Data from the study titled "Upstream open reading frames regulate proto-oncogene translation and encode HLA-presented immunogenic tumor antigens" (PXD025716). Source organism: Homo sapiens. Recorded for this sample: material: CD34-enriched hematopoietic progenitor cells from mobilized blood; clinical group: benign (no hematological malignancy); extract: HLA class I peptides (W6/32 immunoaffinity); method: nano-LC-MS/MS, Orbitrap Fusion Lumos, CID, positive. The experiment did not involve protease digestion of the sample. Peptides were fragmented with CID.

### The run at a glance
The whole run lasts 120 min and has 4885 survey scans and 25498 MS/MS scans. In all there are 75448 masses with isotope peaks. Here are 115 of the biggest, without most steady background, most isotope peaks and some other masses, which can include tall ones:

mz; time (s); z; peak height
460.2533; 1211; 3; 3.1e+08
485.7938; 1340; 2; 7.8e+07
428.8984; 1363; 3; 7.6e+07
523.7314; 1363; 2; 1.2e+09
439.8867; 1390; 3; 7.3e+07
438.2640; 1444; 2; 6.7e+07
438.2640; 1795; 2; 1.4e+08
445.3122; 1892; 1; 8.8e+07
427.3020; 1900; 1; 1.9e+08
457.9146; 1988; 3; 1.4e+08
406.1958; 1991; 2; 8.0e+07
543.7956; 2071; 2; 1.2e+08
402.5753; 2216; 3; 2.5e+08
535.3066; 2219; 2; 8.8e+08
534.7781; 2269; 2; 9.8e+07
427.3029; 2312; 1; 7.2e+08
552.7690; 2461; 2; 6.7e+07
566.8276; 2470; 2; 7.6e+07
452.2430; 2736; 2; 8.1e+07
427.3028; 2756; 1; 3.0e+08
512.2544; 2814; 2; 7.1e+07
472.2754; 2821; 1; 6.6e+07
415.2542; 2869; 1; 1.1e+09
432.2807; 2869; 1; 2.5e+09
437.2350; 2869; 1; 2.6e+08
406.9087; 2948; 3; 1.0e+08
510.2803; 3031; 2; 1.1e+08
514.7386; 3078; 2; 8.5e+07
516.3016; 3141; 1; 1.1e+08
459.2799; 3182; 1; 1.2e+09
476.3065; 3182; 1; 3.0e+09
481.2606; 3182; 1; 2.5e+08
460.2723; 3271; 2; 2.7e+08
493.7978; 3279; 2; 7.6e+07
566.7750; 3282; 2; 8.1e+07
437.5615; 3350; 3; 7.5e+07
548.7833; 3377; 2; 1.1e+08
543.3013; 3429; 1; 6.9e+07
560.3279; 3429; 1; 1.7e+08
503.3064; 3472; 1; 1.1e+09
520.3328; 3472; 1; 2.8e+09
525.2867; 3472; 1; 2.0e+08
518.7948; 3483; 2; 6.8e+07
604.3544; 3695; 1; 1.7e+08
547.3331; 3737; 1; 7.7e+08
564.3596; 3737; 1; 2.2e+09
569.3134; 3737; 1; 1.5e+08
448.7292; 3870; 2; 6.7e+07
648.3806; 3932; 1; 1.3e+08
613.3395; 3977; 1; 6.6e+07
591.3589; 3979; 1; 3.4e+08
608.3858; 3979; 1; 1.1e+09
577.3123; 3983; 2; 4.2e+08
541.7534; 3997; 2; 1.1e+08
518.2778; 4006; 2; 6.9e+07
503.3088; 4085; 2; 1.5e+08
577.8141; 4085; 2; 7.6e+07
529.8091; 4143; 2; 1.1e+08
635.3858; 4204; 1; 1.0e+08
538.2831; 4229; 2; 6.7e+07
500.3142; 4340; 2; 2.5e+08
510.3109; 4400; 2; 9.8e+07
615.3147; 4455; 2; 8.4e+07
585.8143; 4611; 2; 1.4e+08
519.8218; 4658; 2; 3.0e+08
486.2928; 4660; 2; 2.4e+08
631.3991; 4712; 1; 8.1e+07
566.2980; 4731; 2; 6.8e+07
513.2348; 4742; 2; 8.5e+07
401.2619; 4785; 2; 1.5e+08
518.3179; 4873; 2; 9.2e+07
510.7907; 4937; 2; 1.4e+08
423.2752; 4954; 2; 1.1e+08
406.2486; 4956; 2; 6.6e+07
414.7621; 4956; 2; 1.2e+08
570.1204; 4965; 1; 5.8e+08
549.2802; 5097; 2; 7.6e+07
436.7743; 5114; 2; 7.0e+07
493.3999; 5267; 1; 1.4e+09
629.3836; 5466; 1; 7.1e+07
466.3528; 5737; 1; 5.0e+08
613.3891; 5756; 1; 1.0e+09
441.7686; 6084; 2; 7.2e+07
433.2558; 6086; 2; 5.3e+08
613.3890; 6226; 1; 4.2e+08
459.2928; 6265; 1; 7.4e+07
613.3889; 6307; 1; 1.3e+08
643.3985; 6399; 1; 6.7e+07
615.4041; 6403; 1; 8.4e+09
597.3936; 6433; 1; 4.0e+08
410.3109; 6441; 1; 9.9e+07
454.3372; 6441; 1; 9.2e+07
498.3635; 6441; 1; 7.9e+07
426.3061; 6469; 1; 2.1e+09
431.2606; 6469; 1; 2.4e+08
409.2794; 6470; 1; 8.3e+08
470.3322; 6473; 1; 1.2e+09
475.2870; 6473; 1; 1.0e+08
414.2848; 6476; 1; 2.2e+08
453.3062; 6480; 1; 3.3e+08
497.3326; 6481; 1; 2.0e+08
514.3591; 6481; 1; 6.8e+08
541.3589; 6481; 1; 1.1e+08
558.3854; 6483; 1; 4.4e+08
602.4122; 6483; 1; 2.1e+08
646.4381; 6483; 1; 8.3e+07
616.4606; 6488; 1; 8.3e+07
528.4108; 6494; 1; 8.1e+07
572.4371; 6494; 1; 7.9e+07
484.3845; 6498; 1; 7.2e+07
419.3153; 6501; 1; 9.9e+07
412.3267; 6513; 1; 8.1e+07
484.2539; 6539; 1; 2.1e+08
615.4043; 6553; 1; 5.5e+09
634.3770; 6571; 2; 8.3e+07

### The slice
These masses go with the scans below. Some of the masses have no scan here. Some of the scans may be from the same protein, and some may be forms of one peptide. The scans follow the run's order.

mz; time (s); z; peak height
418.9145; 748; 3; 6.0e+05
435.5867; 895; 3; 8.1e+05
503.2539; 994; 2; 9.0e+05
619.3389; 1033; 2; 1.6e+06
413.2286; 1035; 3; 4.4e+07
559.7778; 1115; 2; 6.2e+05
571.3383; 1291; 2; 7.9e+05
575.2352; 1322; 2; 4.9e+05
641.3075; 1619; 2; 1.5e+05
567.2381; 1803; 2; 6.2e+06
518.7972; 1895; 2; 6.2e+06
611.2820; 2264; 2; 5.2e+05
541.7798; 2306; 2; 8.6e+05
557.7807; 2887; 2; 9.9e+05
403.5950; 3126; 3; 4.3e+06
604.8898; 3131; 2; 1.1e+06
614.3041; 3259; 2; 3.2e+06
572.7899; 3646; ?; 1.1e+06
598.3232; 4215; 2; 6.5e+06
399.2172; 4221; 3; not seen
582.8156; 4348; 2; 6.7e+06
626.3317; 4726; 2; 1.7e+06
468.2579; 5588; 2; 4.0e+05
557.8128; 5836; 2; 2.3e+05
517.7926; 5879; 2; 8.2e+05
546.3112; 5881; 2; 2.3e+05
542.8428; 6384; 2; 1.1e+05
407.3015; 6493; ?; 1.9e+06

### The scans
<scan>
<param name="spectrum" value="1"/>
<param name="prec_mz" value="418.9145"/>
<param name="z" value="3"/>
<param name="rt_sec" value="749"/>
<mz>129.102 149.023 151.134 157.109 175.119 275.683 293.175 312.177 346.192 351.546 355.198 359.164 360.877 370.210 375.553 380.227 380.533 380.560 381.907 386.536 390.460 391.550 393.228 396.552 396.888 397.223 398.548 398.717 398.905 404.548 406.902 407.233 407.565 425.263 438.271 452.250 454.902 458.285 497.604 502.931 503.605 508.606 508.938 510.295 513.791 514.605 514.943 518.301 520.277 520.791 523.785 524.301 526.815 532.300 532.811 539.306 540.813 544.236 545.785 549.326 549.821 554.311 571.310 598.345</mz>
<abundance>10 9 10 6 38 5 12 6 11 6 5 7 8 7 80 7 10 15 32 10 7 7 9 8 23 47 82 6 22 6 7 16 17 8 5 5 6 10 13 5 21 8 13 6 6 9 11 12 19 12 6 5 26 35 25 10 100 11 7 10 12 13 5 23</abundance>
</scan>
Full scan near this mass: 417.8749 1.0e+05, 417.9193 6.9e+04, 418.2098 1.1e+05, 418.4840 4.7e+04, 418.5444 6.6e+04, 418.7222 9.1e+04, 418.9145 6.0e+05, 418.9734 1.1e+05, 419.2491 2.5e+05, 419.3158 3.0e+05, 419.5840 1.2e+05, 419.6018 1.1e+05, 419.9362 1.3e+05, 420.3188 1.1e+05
Peptide candidates:
- RRFQKNIHR (prob. 99%)
From: Sp110 nuclear body protein (SP110, Q9HB58)
Peaks accounted for:
540.81	b8++
175.12	y1
532.30	b8-NH3++
549.82	y8++
539.31	y4
425.26	y3
157.11	b2++
312.18	y2
571.31	b4-NH3

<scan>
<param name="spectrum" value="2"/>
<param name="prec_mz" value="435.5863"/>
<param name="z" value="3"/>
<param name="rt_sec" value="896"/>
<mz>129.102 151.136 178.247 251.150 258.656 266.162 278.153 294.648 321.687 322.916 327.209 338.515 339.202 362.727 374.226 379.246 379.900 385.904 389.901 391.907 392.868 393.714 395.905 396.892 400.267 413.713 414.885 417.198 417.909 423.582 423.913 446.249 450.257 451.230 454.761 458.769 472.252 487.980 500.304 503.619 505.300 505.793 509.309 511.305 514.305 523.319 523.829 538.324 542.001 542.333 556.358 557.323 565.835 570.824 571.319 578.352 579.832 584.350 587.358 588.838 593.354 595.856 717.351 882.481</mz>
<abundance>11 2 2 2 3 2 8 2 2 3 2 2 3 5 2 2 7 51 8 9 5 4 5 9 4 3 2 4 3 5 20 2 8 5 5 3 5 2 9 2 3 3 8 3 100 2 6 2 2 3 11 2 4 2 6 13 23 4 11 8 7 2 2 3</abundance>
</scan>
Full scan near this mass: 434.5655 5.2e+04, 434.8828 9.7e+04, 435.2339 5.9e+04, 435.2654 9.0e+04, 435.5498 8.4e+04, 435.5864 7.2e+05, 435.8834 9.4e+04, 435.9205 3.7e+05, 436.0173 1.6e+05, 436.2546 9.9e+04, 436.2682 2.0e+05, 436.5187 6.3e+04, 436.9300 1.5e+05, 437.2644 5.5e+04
Peptide candidates:
- RRISESGIKKM (prob. 90%)
From: Exocyst complex component 4 (EXOC4, Q96A65)
Peaks accounted for:
514.31	b9++
578.35	b10++
278.15	y2
450.26	b8++
393.71	b7++
417.20	ISES internal
505.30	b9-H2O++
505.79	b9-NH3++
882.48	b8-NH3
321.69	b5++

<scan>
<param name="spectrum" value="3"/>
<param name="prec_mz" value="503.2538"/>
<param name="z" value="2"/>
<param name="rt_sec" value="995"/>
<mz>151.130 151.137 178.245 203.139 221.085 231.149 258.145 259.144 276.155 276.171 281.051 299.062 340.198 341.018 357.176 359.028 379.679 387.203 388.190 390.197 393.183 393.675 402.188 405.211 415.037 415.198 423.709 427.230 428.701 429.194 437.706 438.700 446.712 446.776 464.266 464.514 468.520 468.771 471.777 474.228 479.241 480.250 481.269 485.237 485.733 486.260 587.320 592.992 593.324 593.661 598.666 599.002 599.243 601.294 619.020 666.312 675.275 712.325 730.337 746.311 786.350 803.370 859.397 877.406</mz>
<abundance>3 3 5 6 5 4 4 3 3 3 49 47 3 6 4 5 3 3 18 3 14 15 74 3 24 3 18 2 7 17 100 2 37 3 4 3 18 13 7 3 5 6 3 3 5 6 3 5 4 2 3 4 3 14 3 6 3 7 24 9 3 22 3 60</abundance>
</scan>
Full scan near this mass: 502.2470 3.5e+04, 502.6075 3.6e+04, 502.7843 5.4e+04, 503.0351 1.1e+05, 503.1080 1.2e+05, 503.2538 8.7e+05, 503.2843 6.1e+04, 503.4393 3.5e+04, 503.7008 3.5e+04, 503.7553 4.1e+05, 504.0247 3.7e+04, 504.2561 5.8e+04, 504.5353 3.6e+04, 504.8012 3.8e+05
Peptide candidates:
- KFESSSHAI (prob. 99%)
From: Exocyst complex component 4 (EXOC4, Q96A65)
Peaks accounted for:
437.71	b8++
402.19	b7++
877.41	y8
730.34	y7
803.37	b7
388.19	b3-NH3
429.19	b8-NH3++
393.68	b7-NH3++
393.18	b7-H2O++
601.29	y6
428.70	b8-H2O++
712.33	y7-H2O
666.31	b6
203.14	y2
276.17	b2
340.20	y3
859.40	y8-H2O
405.21	b3
259.14	b2-NH3
387.20	b3-H2O
427.23	y4

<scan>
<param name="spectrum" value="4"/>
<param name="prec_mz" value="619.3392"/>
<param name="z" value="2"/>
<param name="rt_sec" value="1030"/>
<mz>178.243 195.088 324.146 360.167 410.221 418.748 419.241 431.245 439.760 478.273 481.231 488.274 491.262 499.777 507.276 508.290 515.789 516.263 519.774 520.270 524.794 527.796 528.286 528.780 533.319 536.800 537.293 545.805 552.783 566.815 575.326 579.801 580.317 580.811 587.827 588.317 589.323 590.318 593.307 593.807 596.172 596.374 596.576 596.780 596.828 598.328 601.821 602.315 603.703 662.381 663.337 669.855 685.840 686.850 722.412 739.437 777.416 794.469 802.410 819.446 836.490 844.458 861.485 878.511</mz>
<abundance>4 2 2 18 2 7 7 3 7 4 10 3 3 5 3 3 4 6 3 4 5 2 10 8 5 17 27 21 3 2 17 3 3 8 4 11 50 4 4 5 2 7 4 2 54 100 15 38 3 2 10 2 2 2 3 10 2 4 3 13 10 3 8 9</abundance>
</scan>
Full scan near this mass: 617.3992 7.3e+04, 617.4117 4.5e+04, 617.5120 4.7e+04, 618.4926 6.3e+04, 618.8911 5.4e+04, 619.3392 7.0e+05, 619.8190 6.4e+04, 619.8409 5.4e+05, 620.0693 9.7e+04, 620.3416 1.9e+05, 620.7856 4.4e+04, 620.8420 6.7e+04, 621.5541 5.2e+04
Peptide candidates:
- VYRRFRHGF (prob. 99%)
From: Large ribosomal subunit protein eL37 (RPL37, P61927)
Peaks accounted for:
360.17	y3
536.80	b8++
819.45	y6
663.34	y5
528.29	b8-NH3++
878.51	b6
861.49	b6-NH3
419.24	b3
439.76	b6++
516.26	y4
499.78	b7-NH3++
431.25	b6-NH3++
508.29	b7++
722.41	b5
802.41	y6-NH3
488.27	y7++
527.80	b8-H2O++
410.22	y6++

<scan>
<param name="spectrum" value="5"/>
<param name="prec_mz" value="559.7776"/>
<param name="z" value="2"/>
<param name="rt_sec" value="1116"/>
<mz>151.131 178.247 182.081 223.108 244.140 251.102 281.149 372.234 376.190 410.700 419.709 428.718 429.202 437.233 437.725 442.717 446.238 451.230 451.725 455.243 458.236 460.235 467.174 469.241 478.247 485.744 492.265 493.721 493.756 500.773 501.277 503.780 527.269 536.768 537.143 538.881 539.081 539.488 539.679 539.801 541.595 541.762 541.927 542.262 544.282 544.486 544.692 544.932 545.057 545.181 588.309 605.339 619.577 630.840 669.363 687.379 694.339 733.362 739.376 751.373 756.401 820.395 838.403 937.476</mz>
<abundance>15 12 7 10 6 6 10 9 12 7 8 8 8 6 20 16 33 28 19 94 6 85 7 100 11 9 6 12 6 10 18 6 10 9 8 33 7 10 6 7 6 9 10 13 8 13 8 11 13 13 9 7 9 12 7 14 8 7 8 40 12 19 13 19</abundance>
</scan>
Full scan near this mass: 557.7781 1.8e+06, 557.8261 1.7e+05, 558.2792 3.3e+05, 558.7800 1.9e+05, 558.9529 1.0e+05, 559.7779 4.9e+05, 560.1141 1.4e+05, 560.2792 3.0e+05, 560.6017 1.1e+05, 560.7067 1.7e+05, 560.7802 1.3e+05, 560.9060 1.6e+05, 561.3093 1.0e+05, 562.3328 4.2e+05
Peptide candidates:
- SRKESYSVY (prob. 99%)
From: Histone H2B type 1-K (H2BC12, O60814) (or a close relative)
Peaks accounted for:
469.24	b8++
460.24	b8-H2O++
751.37	b6
820.40	b7-H2O
937.48	b8
501.28	b4
838.40	b7
376.19	b6++
281.15	y2
372.23	b3
588.31	b5
419.71	b7++
429.20	y7-H2O++
410.70	b7-H2O++
467.17	ESYS internal
733.36	b6-H2O
182.08	y1
244.14	b2

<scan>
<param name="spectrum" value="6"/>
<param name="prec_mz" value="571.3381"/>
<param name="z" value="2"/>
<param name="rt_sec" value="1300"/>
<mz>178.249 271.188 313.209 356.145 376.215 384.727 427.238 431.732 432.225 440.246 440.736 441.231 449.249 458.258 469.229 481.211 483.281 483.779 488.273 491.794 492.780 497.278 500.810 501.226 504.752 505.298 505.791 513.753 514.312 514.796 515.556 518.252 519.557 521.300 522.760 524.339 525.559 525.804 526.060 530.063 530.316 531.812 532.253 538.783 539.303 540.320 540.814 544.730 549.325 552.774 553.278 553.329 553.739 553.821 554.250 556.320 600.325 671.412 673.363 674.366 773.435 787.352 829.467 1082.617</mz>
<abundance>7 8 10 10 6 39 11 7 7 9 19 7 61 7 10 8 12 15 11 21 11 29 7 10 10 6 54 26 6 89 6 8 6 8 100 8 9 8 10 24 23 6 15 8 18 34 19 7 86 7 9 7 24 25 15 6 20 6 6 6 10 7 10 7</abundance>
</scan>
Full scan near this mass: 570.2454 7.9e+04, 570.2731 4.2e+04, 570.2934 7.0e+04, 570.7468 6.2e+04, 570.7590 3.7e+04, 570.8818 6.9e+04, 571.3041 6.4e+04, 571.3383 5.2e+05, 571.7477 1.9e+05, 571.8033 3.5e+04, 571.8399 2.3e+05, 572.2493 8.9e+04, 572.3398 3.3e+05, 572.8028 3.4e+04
Peptide candidates:
- RRKTPEELL (prob. 99%)
From: Charged multivesicular body protein 2a (CHMP2A, O43633)
Peaks accounted for:
449.25	b7++
505.79	b8++
384.73	b6++
497.28	b8-NH3++
600.33	y5
440.74	b7-NH3++
829.47	y7
313.21	b2
469.23	PEEL internal
356.15	PEE internal
440.25	b7-H2O++
524.34	b4-H2O
376.22	b6-NH3++

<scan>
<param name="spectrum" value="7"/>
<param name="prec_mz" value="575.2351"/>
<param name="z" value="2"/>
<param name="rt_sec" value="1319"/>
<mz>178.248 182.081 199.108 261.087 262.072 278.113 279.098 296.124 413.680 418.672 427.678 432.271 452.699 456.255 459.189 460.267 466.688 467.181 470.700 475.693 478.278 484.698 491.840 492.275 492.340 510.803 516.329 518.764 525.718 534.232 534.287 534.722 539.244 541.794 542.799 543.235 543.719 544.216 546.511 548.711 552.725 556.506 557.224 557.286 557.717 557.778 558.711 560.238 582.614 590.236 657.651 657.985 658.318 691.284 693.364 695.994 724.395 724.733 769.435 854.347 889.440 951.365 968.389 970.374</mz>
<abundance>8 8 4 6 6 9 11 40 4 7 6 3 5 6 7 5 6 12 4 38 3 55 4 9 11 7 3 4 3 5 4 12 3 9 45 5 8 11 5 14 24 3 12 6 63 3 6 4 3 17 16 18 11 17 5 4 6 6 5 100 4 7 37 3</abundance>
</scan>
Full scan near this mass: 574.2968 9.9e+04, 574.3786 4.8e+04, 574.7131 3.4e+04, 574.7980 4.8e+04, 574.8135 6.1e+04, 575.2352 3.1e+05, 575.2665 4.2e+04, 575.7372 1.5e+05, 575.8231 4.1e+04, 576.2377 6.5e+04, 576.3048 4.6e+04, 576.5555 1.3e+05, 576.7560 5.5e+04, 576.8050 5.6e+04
Peptide candidates:
- GRNDM[Oxidation]TYNY (prob. 99%)
From: AT-rich interactive domain-containing protein 1A (ARID1A, O14497)
Peaks accounted for:
854.35	b7
484.70	b8++
296.12	y2
475.69	b8-H2O++
968.39	b8
590.24	b5
691.28	b6
279.10	y2-NH3
278.11	y2-H2O
182.08	y1
459.19	y3
951.37	b8-NH3
418.67	b7-H2O++
427.68	b7++
543.24	precursor-CH4SO++
560.24	y4

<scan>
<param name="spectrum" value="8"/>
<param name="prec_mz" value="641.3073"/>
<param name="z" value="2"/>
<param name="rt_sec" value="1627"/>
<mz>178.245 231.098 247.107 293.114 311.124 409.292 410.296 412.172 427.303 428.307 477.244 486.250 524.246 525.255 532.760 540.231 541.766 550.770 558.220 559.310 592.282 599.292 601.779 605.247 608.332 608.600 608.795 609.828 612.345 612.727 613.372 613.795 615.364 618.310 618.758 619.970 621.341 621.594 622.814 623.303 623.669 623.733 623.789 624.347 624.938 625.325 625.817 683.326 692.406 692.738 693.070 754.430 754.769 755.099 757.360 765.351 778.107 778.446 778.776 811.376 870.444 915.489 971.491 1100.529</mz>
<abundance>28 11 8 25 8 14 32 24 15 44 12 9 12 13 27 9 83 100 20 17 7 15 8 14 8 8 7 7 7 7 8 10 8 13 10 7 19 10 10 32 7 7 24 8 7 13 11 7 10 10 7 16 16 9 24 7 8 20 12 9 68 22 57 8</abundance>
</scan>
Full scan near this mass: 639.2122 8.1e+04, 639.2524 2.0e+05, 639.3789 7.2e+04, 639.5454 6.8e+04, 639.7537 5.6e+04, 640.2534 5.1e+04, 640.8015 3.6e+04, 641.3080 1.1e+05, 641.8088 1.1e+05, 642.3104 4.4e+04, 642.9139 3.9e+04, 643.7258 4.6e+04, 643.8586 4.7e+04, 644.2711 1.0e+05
Peptide candidates:
- AENRQGTLTEY (prob. 99%)
From: Neutrophil cytosol factor 1 (NCF1, P14598)
Peaks accounted for:
550.77	b10++
541.77	b10-H2O++
870.44	b8
971.49	b9
532.76	y9-NH3++
293.11	y2-H2O
412.17	y3
757.36	b7
599.29	b5
525.26	y4
477.24	b9-H2O++
231.10	TE internal
811.38	y7
486.25	b9++
1100.53	b10
311.12	y2
683.33	y6

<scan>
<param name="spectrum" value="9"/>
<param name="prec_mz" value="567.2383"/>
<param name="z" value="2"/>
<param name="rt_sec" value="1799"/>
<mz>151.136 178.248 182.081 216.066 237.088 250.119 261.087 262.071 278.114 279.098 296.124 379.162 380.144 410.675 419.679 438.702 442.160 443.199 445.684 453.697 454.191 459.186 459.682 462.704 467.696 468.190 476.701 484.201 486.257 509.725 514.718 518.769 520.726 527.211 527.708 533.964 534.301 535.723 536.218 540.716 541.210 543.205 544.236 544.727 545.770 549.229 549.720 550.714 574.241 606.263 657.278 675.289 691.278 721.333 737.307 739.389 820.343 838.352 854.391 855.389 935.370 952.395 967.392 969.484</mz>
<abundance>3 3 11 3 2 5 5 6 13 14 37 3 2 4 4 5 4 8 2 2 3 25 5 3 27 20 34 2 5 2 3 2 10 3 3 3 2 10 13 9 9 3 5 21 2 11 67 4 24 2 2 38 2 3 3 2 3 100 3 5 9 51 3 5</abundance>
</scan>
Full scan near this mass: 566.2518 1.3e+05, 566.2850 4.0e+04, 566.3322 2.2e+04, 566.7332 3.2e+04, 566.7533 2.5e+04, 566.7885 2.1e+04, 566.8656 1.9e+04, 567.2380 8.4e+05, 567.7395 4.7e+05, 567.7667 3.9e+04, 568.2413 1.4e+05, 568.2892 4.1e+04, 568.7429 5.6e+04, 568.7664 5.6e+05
Against scan 7, this peptide measures about 15.99 Da lighter. The peaks in common include that scan's y1, y2 and y3. Shifted by that mass, divided by the ion's charge: scan 7's b5 to 574.24, b6 to 675.29, b7 to 838.35, b7++ to 419.68, b8 to 952.40.
Peptide candidates:
- GRNDMTYNY (prob. 99%)
From: AT-rich interactive domain-containing protein 1A (ARID1A, O14497)
Peaks accounted for:
838.35	b7
952.40	b8
675.29	b6
296.12	y2
476.70	b8++
467.70	b8-H2O++
459.19	y3
574.24	b5
468.19	b8-NH3++
279.10	y2-NH3
278.11	y2-H2O
182.08	y1
935.37	b8-NH3
443.20	b4
442.16	y3-NH3
410.68	b7-H2O++
419.68	b7++
820.34	b7-H2O
379.16	TYN internal
543.21	y4-NH3
657.28	b6-H2O
691.28	y5

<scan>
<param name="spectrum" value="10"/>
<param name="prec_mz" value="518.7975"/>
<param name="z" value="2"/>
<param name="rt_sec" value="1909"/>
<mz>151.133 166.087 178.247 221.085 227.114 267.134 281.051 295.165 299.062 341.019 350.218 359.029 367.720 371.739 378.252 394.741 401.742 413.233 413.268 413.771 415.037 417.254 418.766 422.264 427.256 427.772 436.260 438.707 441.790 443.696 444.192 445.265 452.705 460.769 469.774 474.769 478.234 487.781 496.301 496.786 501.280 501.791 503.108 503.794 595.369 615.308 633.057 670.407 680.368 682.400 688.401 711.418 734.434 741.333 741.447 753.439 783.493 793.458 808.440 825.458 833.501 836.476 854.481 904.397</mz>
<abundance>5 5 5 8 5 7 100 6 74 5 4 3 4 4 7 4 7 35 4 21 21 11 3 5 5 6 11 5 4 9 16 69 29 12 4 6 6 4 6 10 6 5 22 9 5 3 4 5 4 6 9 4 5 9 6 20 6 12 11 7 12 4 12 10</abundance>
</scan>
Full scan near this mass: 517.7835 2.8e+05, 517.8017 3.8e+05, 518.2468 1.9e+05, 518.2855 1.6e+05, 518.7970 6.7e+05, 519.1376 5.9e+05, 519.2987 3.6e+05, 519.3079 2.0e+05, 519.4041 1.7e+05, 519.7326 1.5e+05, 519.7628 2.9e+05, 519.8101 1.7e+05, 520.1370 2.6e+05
Peptide candidates:
- SRLRVSATF (prob. 90%)
From: M1-specific T cell receptor beta chain (TRB, P0DSE2) (or a close relative)
Peaks accounted for:
753.44	b7-NH3
793.46	y7
854.48	b8-NH3
436.26	b8++
267.13	y2
682.40	b6-NH3
496.30	b4-NH3
227.11	b2-NH3
595.37	b5-NH3
166.09	y1
427.26	b8-H2O++
350.22	b6++
680.37	y6

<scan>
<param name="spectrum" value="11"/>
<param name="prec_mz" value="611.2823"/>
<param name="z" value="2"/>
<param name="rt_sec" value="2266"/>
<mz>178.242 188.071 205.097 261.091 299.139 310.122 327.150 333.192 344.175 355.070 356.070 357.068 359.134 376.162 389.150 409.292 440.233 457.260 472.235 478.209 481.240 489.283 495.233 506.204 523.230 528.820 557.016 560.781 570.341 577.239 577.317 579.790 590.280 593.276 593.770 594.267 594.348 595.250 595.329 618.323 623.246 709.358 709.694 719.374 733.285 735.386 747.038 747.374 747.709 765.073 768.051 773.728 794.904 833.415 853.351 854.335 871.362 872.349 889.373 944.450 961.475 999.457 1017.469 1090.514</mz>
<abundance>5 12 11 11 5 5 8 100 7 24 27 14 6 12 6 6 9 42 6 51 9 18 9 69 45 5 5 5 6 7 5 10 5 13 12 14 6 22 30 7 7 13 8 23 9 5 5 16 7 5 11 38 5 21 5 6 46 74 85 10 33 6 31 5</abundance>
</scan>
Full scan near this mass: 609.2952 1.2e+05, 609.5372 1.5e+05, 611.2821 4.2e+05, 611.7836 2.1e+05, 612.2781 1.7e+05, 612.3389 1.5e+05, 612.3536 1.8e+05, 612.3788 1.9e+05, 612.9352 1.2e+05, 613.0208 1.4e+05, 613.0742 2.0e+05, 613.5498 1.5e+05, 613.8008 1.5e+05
Peptide candidates:
- MEQNTEGVKW (prob. 99%)
From: Deoxyhypusine synthase (DHPS, P49366)
Peaks accounted for:
333.19	y2
889.37	b8
872.35	b8-NH3
871.36	b8-H2O
961.48	y8
1017.47	b9
719.37	y6
833.42	y7
489.28	y4
205.10	y1
261.09	b2
944.45	y8-NH3
733.29	b6
481.24	y8++
618.32	y5
472.24	y8-H2O++
389.15	b3
999.46	b9-H2O
1090.51	y9

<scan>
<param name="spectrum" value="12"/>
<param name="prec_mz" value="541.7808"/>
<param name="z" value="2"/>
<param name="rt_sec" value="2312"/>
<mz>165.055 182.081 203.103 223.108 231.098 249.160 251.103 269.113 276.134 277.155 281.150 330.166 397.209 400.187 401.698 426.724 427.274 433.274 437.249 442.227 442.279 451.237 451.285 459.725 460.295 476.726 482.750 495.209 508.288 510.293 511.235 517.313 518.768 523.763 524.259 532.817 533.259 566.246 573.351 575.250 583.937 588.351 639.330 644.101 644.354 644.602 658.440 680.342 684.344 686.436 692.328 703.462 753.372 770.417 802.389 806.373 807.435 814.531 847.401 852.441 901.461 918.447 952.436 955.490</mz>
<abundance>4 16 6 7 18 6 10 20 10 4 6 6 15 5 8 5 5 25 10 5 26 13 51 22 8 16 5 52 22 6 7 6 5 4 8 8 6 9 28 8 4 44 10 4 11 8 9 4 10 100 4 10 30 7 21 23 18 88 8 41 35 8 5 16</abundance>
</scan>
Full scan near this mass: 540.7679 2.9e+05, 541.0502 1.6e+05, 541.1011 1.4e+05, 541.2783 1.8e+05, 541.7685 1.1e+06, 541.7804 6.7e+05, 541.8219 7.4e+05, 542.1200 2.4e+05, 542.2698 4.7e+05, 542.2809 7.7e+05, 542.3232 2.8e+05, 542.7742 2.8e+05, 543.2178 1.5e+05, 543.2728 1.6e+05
Peptide candidates:
- FQKLAPSEY (prob. 98%)
From: Endoplasmic reticulum resident protein 44 (ERP44, Q9BS26)
Peaks accounted for:
495.21	y4
588.35	b5
182.08	y1
276.13	b2
566.25	y5
517.31	b4
Likely co-fragmented peptide: GRVFIIKSY, charge 2, m/z 541.82; its peaks: y2 269.11, y3 397.21, y4 510.29, b5 573.35, b6 686.44, b7 814.53

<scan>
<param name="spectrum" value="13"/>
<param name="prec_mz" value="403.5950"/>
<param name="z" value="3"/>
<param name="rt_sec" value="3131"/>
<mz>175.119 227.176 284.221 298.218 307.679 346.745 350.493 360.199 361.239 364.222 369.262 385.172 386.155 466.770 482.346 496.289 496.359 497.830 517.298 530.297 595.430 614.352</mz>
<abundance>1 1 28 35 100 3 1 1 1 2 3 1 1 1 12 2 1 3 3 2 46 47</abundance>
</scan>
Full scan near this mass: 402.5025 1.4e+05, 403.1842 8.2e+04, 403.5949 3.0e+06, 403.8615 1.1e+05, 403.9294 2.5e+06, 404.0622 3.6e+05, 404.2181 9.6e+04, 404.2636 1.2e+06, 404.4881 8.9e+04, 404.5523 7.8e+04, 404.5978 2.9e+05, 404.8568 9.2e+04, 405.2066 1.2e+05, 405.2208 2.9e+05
Peptide candidates:
- VRLLLPGELAK (prob. 90%)
From: Histone H2B type 1-K (H2BC12, O60814) (or a close relative)
Peaks accounted for:
307.68	y6++
614.35	y6
595.43	b5
298.22	b5++
482.35	b4
346.75	b6++
517.30	y5
369.26	b3
364.22	y7++
496.36	RLLL internal
227.18	LL internal

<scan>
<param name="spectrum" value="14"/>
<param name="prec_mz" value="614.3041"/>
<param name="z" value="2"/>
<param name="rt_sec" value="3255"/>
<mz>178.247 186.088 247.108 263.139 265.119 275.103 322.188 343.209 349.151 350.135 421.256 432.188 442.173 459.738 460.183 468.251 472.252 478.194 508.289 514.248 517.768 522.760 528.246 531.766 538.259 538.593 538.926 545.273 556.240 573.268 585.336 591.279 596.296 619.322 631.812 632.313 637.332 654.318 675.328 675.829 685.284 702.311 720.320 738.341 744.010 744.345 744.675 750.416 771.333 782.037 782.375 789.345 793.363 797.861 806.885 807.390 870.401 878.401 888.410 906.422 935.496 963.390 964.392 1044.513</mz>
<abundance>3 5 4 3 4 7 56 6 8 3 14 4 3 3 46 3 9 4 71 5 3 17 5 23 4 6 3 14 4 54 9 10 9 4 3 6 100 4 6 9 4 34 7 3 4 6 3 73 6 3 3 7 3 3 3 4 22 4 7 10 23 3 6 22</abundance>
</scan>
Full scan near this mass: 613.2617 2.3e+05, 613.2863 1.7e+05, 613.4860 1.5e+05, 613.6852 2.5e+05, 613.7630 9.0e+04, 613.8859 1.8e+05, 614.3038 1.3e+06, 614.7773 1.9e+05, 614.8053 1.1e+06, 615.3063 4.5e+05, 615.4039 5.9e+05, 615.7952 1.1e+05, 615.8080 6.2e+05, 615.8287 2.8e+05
Peptide candidates:
- EYGQIESVRF (prob. 99%)
From: RNA-binding protein 34 (RBM34, P42696)
Peaks accounted for:
637.33	y5
750.42	y6
508.29	y4
322.19	y2
573.27	b5-H2O
460.18	b4-H2O
702.31	b6-H2O
935.50	y8
531.77	b9++
1044.51	b9-H2O
522.76	b9-H2O++
421.26	y3
906.42	b8
591.28	b5
472.25	ESVR internal
349.15	YGQ internal
275.10	b2-H2O
720.32	b6
888.41	b8-H2O
789.35	b7-H2O
343.21	SVR internal
186.09	GQ internal
478.19	b4
265.12	a2
619.32	y5-H2O
468.25	y8++
459.74	y8-NH3++
350.14	b3

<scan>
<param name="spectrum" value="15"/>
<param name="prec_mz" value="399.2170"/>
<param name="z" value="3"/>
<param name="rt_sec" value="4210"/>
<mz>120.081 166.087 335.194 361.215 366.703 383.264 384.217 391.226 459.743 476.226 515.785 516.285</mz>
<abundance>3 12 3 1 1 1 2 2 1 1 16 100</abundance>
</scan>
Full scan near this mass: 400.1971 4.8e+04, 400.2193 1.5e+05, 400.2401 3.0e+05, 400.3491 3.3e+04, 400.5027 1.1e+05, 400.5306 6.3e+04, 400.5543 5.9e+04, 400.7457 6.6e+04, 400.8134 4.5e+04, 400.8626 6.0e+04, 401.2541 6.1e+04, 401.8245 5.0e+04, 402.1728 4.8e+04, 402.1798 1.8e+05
Peptide candidates:
- GRFDVRWIF (prob. 90%)
From: YTH domain-containing family protein 2 (YTHDF2, Q9Y5A9)
Peaks accounted for:
515.79	b8++
166.09	y1
120.08	imm F
476.23	b4

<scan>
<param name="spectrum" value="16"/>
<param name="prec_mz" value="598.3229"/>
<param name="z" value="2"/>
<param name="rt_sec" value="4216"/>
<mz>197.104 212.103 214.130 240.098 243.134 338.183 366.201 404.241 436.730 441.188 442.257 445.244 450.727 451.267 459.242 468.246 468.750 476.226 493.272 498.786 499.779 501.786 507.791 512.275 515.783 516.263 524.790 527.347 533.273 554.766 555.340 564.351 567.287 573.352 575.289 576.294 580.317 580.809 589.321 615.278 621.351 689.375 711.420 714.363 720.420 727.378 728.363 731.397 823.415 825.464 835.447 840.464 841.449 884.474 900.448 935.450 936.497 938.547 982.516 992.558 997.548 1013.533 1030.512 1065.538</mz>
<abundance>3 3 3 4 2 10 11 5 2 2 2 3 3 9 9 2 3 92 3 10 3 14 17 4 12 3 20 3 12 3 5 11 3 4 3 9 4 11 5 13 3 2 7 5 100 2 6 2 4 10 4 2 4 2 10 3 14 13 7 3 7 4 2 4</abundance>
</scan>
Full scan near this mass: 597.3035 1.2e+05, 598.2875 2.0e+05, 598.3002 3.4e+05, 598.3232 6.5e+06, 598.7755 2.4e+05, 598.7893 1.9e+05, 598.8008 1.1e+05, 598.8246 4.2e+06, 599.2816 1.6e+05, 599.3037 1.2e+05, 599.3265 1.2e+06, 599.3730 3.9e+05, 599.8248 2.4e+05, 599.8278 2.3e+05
Peptide candidates:
- GRFDVRWIF (prob. 99%)
From: YTH domain-containing family protein 2 (YTHDF2, Q9Y5A9)
Peaks accounted for:
720.42	y5
476.23	b4
515.78	b8++
366.20	b6++
900.45	b7-NH3
459.24	b7++
982.52	y7
714.36	b6-NH3
555.34	VRWI internal
589.32	precursor-H2O++
1013.53	b8-NH3
835.45	y6
450.73	b7-NH3++
197.10	b2-NH3
621.35	y4
575.29	b5
214.13	b2
731.40	b6
442.26	VRW internal

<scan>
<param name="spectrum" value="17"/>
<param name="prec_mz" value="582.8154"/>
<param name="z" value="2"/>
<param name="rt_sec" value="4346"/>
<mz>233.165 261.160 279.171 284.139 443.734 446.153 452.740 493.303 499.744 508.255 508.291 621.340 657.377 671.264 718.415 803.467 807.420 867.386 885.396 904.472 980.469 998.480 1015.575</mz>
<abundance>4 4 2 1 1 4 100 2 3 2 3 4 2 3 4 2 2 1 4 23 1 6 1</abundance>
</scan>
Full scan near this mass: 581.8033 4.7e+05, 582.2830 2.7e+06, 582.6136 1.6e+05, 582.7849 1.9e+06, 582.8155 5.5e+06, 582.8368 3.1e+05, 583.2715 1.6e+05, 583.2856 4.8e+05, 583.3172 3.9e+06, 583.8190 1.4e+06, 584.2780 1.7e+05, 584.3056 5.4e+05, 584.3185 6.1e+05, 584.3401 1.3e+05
Peptide candidates:
- FLPWIRTTM (prob. 99%)
From: Cathepsin G (CTSG, P08311)
Peaks accounted for:
452.74	y7++
904.47	y7
233.17	a2
621.34	y5
261.16	b2
508.29	b8++
508.26	y4
807.42	y6
657.38	b5
284.14	PW internal
1015.58	b8
443.73	y7-H2O++
Likely co-fragmented peptide: SEDNPQTLLF, charge 2, m/z 582.28; its peaks: y2 279.17, b4 446.15, y4 493.30, b6 671.26, y6 718.42, b8 885.40, b9 998.48

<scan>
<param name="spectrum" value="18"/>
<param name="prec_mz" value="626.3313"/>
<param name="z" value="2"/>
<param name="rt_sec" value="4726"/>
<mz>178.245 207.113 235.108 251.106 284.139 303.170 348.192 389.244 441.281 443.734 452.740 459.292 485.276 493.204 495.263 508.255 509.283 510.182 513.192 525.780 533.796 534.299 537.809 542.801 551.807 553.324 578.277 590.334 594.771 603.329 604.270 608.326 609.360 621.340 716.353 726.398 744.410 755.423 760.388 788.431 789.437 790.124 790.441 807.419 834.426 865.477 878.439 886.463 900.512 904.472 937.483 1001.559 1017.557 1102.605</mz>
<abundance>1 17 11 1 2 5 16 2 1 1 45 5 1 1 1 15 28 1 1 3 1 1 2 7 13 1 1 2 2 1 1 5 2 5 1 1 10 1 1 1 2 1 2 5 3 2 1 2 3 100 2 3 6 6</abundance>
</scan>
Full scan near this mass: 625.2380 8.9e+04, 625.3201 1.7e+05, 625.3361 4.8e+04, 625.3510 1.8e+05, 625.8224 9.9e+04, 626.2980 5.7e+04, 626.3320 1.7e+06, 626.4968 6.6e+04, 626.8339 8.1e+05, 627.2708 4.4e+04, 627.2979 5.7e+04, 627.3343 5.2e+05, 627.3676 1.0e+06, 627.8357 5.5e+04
Relative to scan 17, the neutral mass is about 87.03 Da heavier. Recurring here: scan 17's y4, y5, y6, y7 and y7++. Shifted by that mass, divided by the ion's charge: that scan's b2 to 348.19 (b3 here), b5 to 744.41 (b6 here), b8 to 1102.61 (b9 here), b8++ to 551.81 (b9++ here).
Peptide candidates:
- SFLPWIRTTM (prob. 99%)
From: Cathepsin G (CTSG, P08311)
Peaks accounted for:
904.47	y7
452.74	y7++
509.28	y8++
207.11	a2
348.19	b3
508.26	y4
551.81	b9++
235.11	b2
744.41	b6
542.80	b9-H2O++
1017.56	y8
1102.61	b9
621.34	y5
807.42	y6
1001.56	b8
900.51	b7
886.46	y7-H2O
284.14	PW internal
755.42	PWIRTT internal
603.33	y5-H2O
726.40	b6-H2O
443.73	y7-H2O++
553.32	PWIR internal
251.11	y2

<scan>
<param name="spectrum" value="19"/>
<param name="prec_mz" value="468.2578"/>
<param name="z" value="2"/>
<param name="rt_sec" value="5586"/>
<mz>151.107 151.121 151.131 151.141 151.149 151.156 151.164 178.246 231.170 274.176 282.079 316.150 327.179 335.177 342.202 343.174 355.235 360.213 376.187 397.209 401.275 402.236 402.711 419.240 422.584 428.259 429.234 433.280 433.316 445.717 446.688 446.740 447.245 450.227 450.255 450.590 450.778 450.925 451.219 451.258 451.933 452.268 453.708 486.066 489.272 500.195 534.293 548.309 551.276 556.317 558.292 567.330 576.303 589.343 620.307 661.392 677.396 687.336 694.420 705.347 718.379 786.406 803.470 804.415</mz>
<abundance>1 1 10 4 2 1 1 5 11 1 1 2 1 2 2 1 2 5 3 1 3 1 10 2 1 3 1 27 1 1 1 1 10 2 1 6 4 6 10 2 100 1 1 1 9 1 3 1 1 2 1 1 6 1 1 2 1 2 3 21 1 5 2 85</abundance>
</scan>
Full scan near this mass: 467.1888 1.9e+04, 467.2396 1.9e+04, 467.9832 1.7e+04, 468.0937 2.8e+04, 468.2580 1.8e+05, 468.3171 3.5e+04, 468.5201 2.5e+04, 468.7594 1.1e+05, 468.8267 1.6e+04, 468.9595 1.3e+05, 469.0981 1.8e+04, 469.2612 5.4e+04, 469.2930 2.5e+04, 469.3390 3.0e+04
Peptide candidates:
- IFDLSEVL (prob. 90%)
- LFEVSEVI (prob. 5%)
Another sequence also explains some of the peaks.
From: mRNA decay activator protein ZFP36L1 (ZFP36L1, Q07352)
Fragments explained for the first candidate:
804.42	b7
705.35	b6
231.17	y2
447.25	y4
489.27	b4
576.30	b5
786.41	b7-H2O
360.21	y3
376.19	b3
687.34	b6-H2O
316.15	DLS internal
342.20	y3-H2O
429.23	y4-H2O
558.29	b5-H2O
548.31	a5

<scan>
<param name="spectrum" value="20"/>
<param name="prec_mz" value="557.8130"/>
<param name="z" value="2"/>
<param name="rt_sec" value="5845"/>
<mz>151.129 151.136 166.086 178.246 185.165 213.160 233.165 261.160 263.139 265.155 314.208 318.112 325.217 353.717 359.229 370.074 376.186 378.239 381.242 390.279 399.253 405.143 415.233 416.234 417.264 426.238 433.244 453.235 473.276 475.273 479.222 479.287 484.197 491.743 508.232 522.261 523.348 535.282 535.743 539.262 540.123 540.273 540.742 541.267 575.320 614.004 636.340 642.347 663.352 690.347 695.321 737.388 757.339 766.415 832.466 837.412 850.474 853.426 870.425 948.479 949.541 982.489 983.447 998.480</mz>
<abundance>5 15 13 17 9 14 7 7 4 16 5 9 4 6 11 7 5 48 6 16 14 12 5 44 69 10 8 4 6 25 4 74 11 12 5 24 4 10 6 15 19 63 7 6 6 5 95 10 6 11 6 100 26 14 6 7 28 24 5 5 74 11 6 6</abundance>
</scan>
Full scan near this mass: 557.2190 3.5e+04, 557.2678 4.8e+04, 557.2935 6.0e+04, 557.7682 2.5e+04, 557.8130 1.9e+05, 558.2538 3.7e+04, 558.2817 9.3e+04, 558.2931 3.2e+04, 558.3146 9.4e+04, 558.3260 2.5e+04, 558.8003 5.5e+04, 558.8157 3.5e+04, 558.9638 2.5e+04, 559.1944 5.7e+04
Peptide candidates:
- VYPLYTIVF (prob. 99%)
From: JNK1/MAPK8-associated membrane protein (JKAMP, Q9P055)
Peaks accounted for:
737.39	b6
636.34	b5
949.54	b8
479.29	y4
378.24	y3
850.47	b7
265.16	y2
213.16	IV internal
166.09	y1
642.35	y5
185.17	IV-CO internal
832.47	b7-H2O
473.28	b4
314.21	TIV internal
263.14	b2

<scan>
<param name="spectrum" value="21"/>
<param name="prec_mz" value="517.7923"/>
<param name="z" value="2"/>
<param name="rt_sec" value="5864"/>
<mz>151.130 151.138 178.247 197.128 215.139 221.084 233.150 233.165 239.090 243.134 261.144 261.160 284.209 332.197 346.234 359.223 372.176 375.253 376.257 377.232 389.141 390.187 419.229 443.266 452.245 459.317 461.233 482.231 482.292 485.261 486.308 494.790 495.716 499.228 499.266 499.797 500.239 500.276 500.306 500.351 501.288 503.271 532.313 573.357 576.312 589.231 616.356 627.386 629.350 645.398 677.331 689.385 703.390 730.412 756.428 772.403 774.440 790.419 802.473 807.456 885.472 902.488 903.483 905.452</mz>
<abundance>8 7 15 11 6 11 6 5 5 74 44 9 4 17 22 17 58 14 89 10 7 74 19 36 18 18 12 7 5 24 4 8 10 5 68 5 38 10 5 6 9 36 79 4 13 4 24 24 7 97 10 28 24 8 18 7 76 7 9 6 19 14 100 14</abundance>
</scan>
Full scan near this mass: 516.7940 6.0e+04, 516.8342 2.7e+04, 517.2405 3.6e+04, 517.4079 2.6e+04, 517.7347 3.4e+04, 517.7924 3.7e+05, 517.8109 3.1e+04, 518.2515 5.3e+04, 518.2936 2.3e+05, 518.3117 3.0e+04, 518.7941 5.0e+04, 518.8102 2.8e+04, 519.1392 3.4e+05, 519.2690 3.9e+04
Peptide candidates:
- FLASILEEL (prob. 99%)
From: Protein Niban 1 (NIBAN1, Q9BZQ8)
Peaks accounted for:
903.48	b8
645.40	b6
532.31	b5
774.44	b7
390.19	y3
243.13	y2-H2O
372.18	y3-H2O
261.14	y2
503.27	y4
485.26	y4-H2O
627.39	b6-H2O
616.36	y5
703.39	y6
885.47	b8-H2O
419.23	b4
756.43	b7-H2O
332.20	b3
261.16	b2
233.17	a2

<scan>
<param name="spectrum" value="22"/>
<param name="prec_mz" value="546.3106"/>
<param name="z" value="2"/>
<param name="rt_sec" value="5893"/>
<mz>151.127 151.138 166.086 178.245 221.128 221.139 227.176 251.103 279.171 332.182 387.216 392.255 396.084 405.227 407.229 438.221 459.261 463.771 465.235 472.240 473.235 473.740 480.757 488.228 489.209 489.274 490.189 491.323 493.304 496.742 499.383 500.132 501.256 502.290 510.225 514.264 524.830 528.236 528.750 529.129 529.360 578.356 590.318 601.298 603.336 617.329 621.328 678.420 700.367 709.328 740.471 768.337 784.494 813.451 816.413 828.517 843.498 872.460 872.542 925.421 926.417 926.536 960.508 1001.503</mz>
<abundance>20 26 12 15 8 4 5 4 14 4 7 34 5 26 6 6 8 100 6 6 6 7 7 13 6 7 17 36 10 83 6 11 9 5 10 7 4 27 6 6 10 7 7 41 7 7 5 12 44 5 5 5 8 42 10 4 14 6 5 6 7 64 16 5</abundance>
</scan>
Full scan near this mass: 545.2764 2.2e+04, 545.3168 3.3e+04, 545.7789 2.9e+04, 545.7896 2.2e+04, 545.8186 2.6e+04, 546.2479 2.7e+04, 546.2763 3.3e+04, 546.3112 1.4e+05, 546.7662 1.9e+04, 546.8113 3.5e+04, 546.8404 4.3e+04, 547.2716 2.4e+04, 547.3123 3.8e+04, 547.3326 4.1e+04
Peptide candidates:
- TFPPASVLLF (prob. 99%)
From: Pre-rRNA-processing protein TSR1 homolog (TSR1, Q2NL82)
Peaks accounted for:
926.54	b9
700.37	b7
813.45	b8
601.30	b6
491.32	y4
392.26	y3
843.50	y8
279.17	y2
166.09	y1
221.13	a2
514.26	b5
578.36	y5

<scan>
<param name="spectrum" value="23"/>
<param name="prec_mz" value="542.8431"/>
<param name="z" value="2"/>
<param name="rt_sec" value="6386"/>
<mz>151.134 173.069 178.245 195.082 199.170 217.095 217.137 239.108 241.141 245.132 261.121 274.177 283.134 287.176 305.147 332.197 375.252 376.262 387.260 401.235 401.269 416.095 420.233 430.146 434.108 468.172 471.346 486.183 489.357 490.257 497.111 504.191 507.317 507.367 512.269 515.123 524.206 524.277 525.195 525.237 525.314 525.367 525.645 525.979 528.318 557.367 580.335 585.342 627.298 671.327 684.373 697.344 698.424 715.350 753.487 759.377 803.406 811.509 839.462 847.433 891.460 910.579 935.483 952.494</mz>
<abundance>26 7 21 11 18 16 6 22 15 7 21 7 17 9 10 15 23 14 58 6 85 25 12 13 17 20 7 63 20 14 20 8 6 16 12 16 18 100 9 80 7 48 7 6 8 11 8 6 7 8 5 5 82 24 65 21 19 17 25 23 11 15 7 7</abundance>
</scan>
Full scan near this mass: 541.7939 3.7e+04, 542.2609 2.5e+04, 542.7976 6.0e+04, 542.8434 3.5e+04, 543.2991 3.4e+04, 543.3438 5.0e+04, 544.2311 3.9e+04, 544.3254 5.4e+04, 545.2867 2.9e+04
Peptide candidates:
- FALPVGLIVGV (prob. 99%)
From: Tumor necrosis factor receptor superfamily member 1B (TNFRSF1B, P20333)
Peaks accounted for:
698.42	b7
753.49	y8
387.26	y4
811.51	b8
332.20	b3
910.58	b9
557.37	y6
528.32	b5
274.18	y3
585.34	b6

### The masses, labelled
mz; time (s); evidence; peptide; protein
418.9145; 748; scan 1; RRFQKNIHR; SP110
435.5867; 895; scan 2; RRISESGIKKM; EXOC4
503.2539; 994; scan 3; KFESSSHAI; EXOC4
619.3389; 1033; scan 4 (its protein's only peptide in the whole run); VYRRFRHGF; RPL37 (rests on one peptide)
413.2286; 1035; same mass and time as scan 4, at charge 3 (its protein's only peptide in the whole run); VYRRFRHGF; RPL37 (rests on one peptide)
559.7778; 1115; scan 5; SRKESYSVY; H2BC12 (or a close relative)
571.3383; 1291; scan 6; RRKTPEELL; CHMP2A
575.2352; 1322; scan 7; GRNDM[Oxidation]TYNY; ARID1A
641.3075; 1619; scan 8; AENRQGTLTEY; NCF1
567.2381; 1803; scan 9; GRNDMTYNY; ARID1A
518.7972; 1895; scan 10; SRLRVSATF; TRB (or a close relative)
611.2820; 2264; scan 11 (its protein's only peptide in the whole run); MEQNTEGVKW; DHPS (rests on one peptide)
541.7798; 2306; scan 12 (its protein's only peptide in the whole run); FQKLAPSEY; ERP44 (rests on one peptide)
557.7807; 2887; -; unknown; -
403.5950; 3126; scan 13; VRLLLPGELAK; H2BC12 (or a close relative)
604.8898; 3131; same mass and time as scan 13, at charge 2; VRLLLPGELAK; H2BC12 (or a close relative)
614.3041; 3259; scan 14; EYGQIESVRF; RBM34
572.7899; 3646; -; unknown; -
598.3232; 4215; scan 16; GRFDVRWIF; YTHDF2
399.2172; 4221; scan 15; GRFDVRWIF; YTHDF2
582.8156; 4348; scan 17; FLPWIRTTM; CTSG
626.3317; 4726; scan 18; SFLPWIRTTM; CTSG
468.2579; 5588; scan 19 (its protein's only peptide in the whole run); IFDLSEVL; ZFP36L1 (rests on one peptide)
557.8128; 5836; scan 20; VYPLYTIVF; JKAMP
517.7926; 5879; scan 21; FLASILEEL; NIBAN1
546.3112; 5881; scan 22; TFPPASVLLF; TSR1
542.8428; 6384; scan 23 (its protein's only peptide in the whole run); FALPVGLIVGV; TNFRSF1B (rests on one peptide)
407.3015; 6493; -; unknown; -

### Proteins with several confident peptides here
- Scans 2 and 3: 2 peptides of Exocyst complex component 4 (EXOC4, Q96A65). These scans cover residues 443-451 and 860-870 of its 974 residues.
- Scans 5 and 13: 2 peptides of Histone H2B type 1-K (H2BC12, O60814). These scans cover residues 33-41 and 99-109 of its 126 residues. Each could also come from a close relative.
- Scans 17 and 18: 2 peptides of Cathepsin G (CTSG, P08311). These scans cover residues 233-242 of its 255 residues.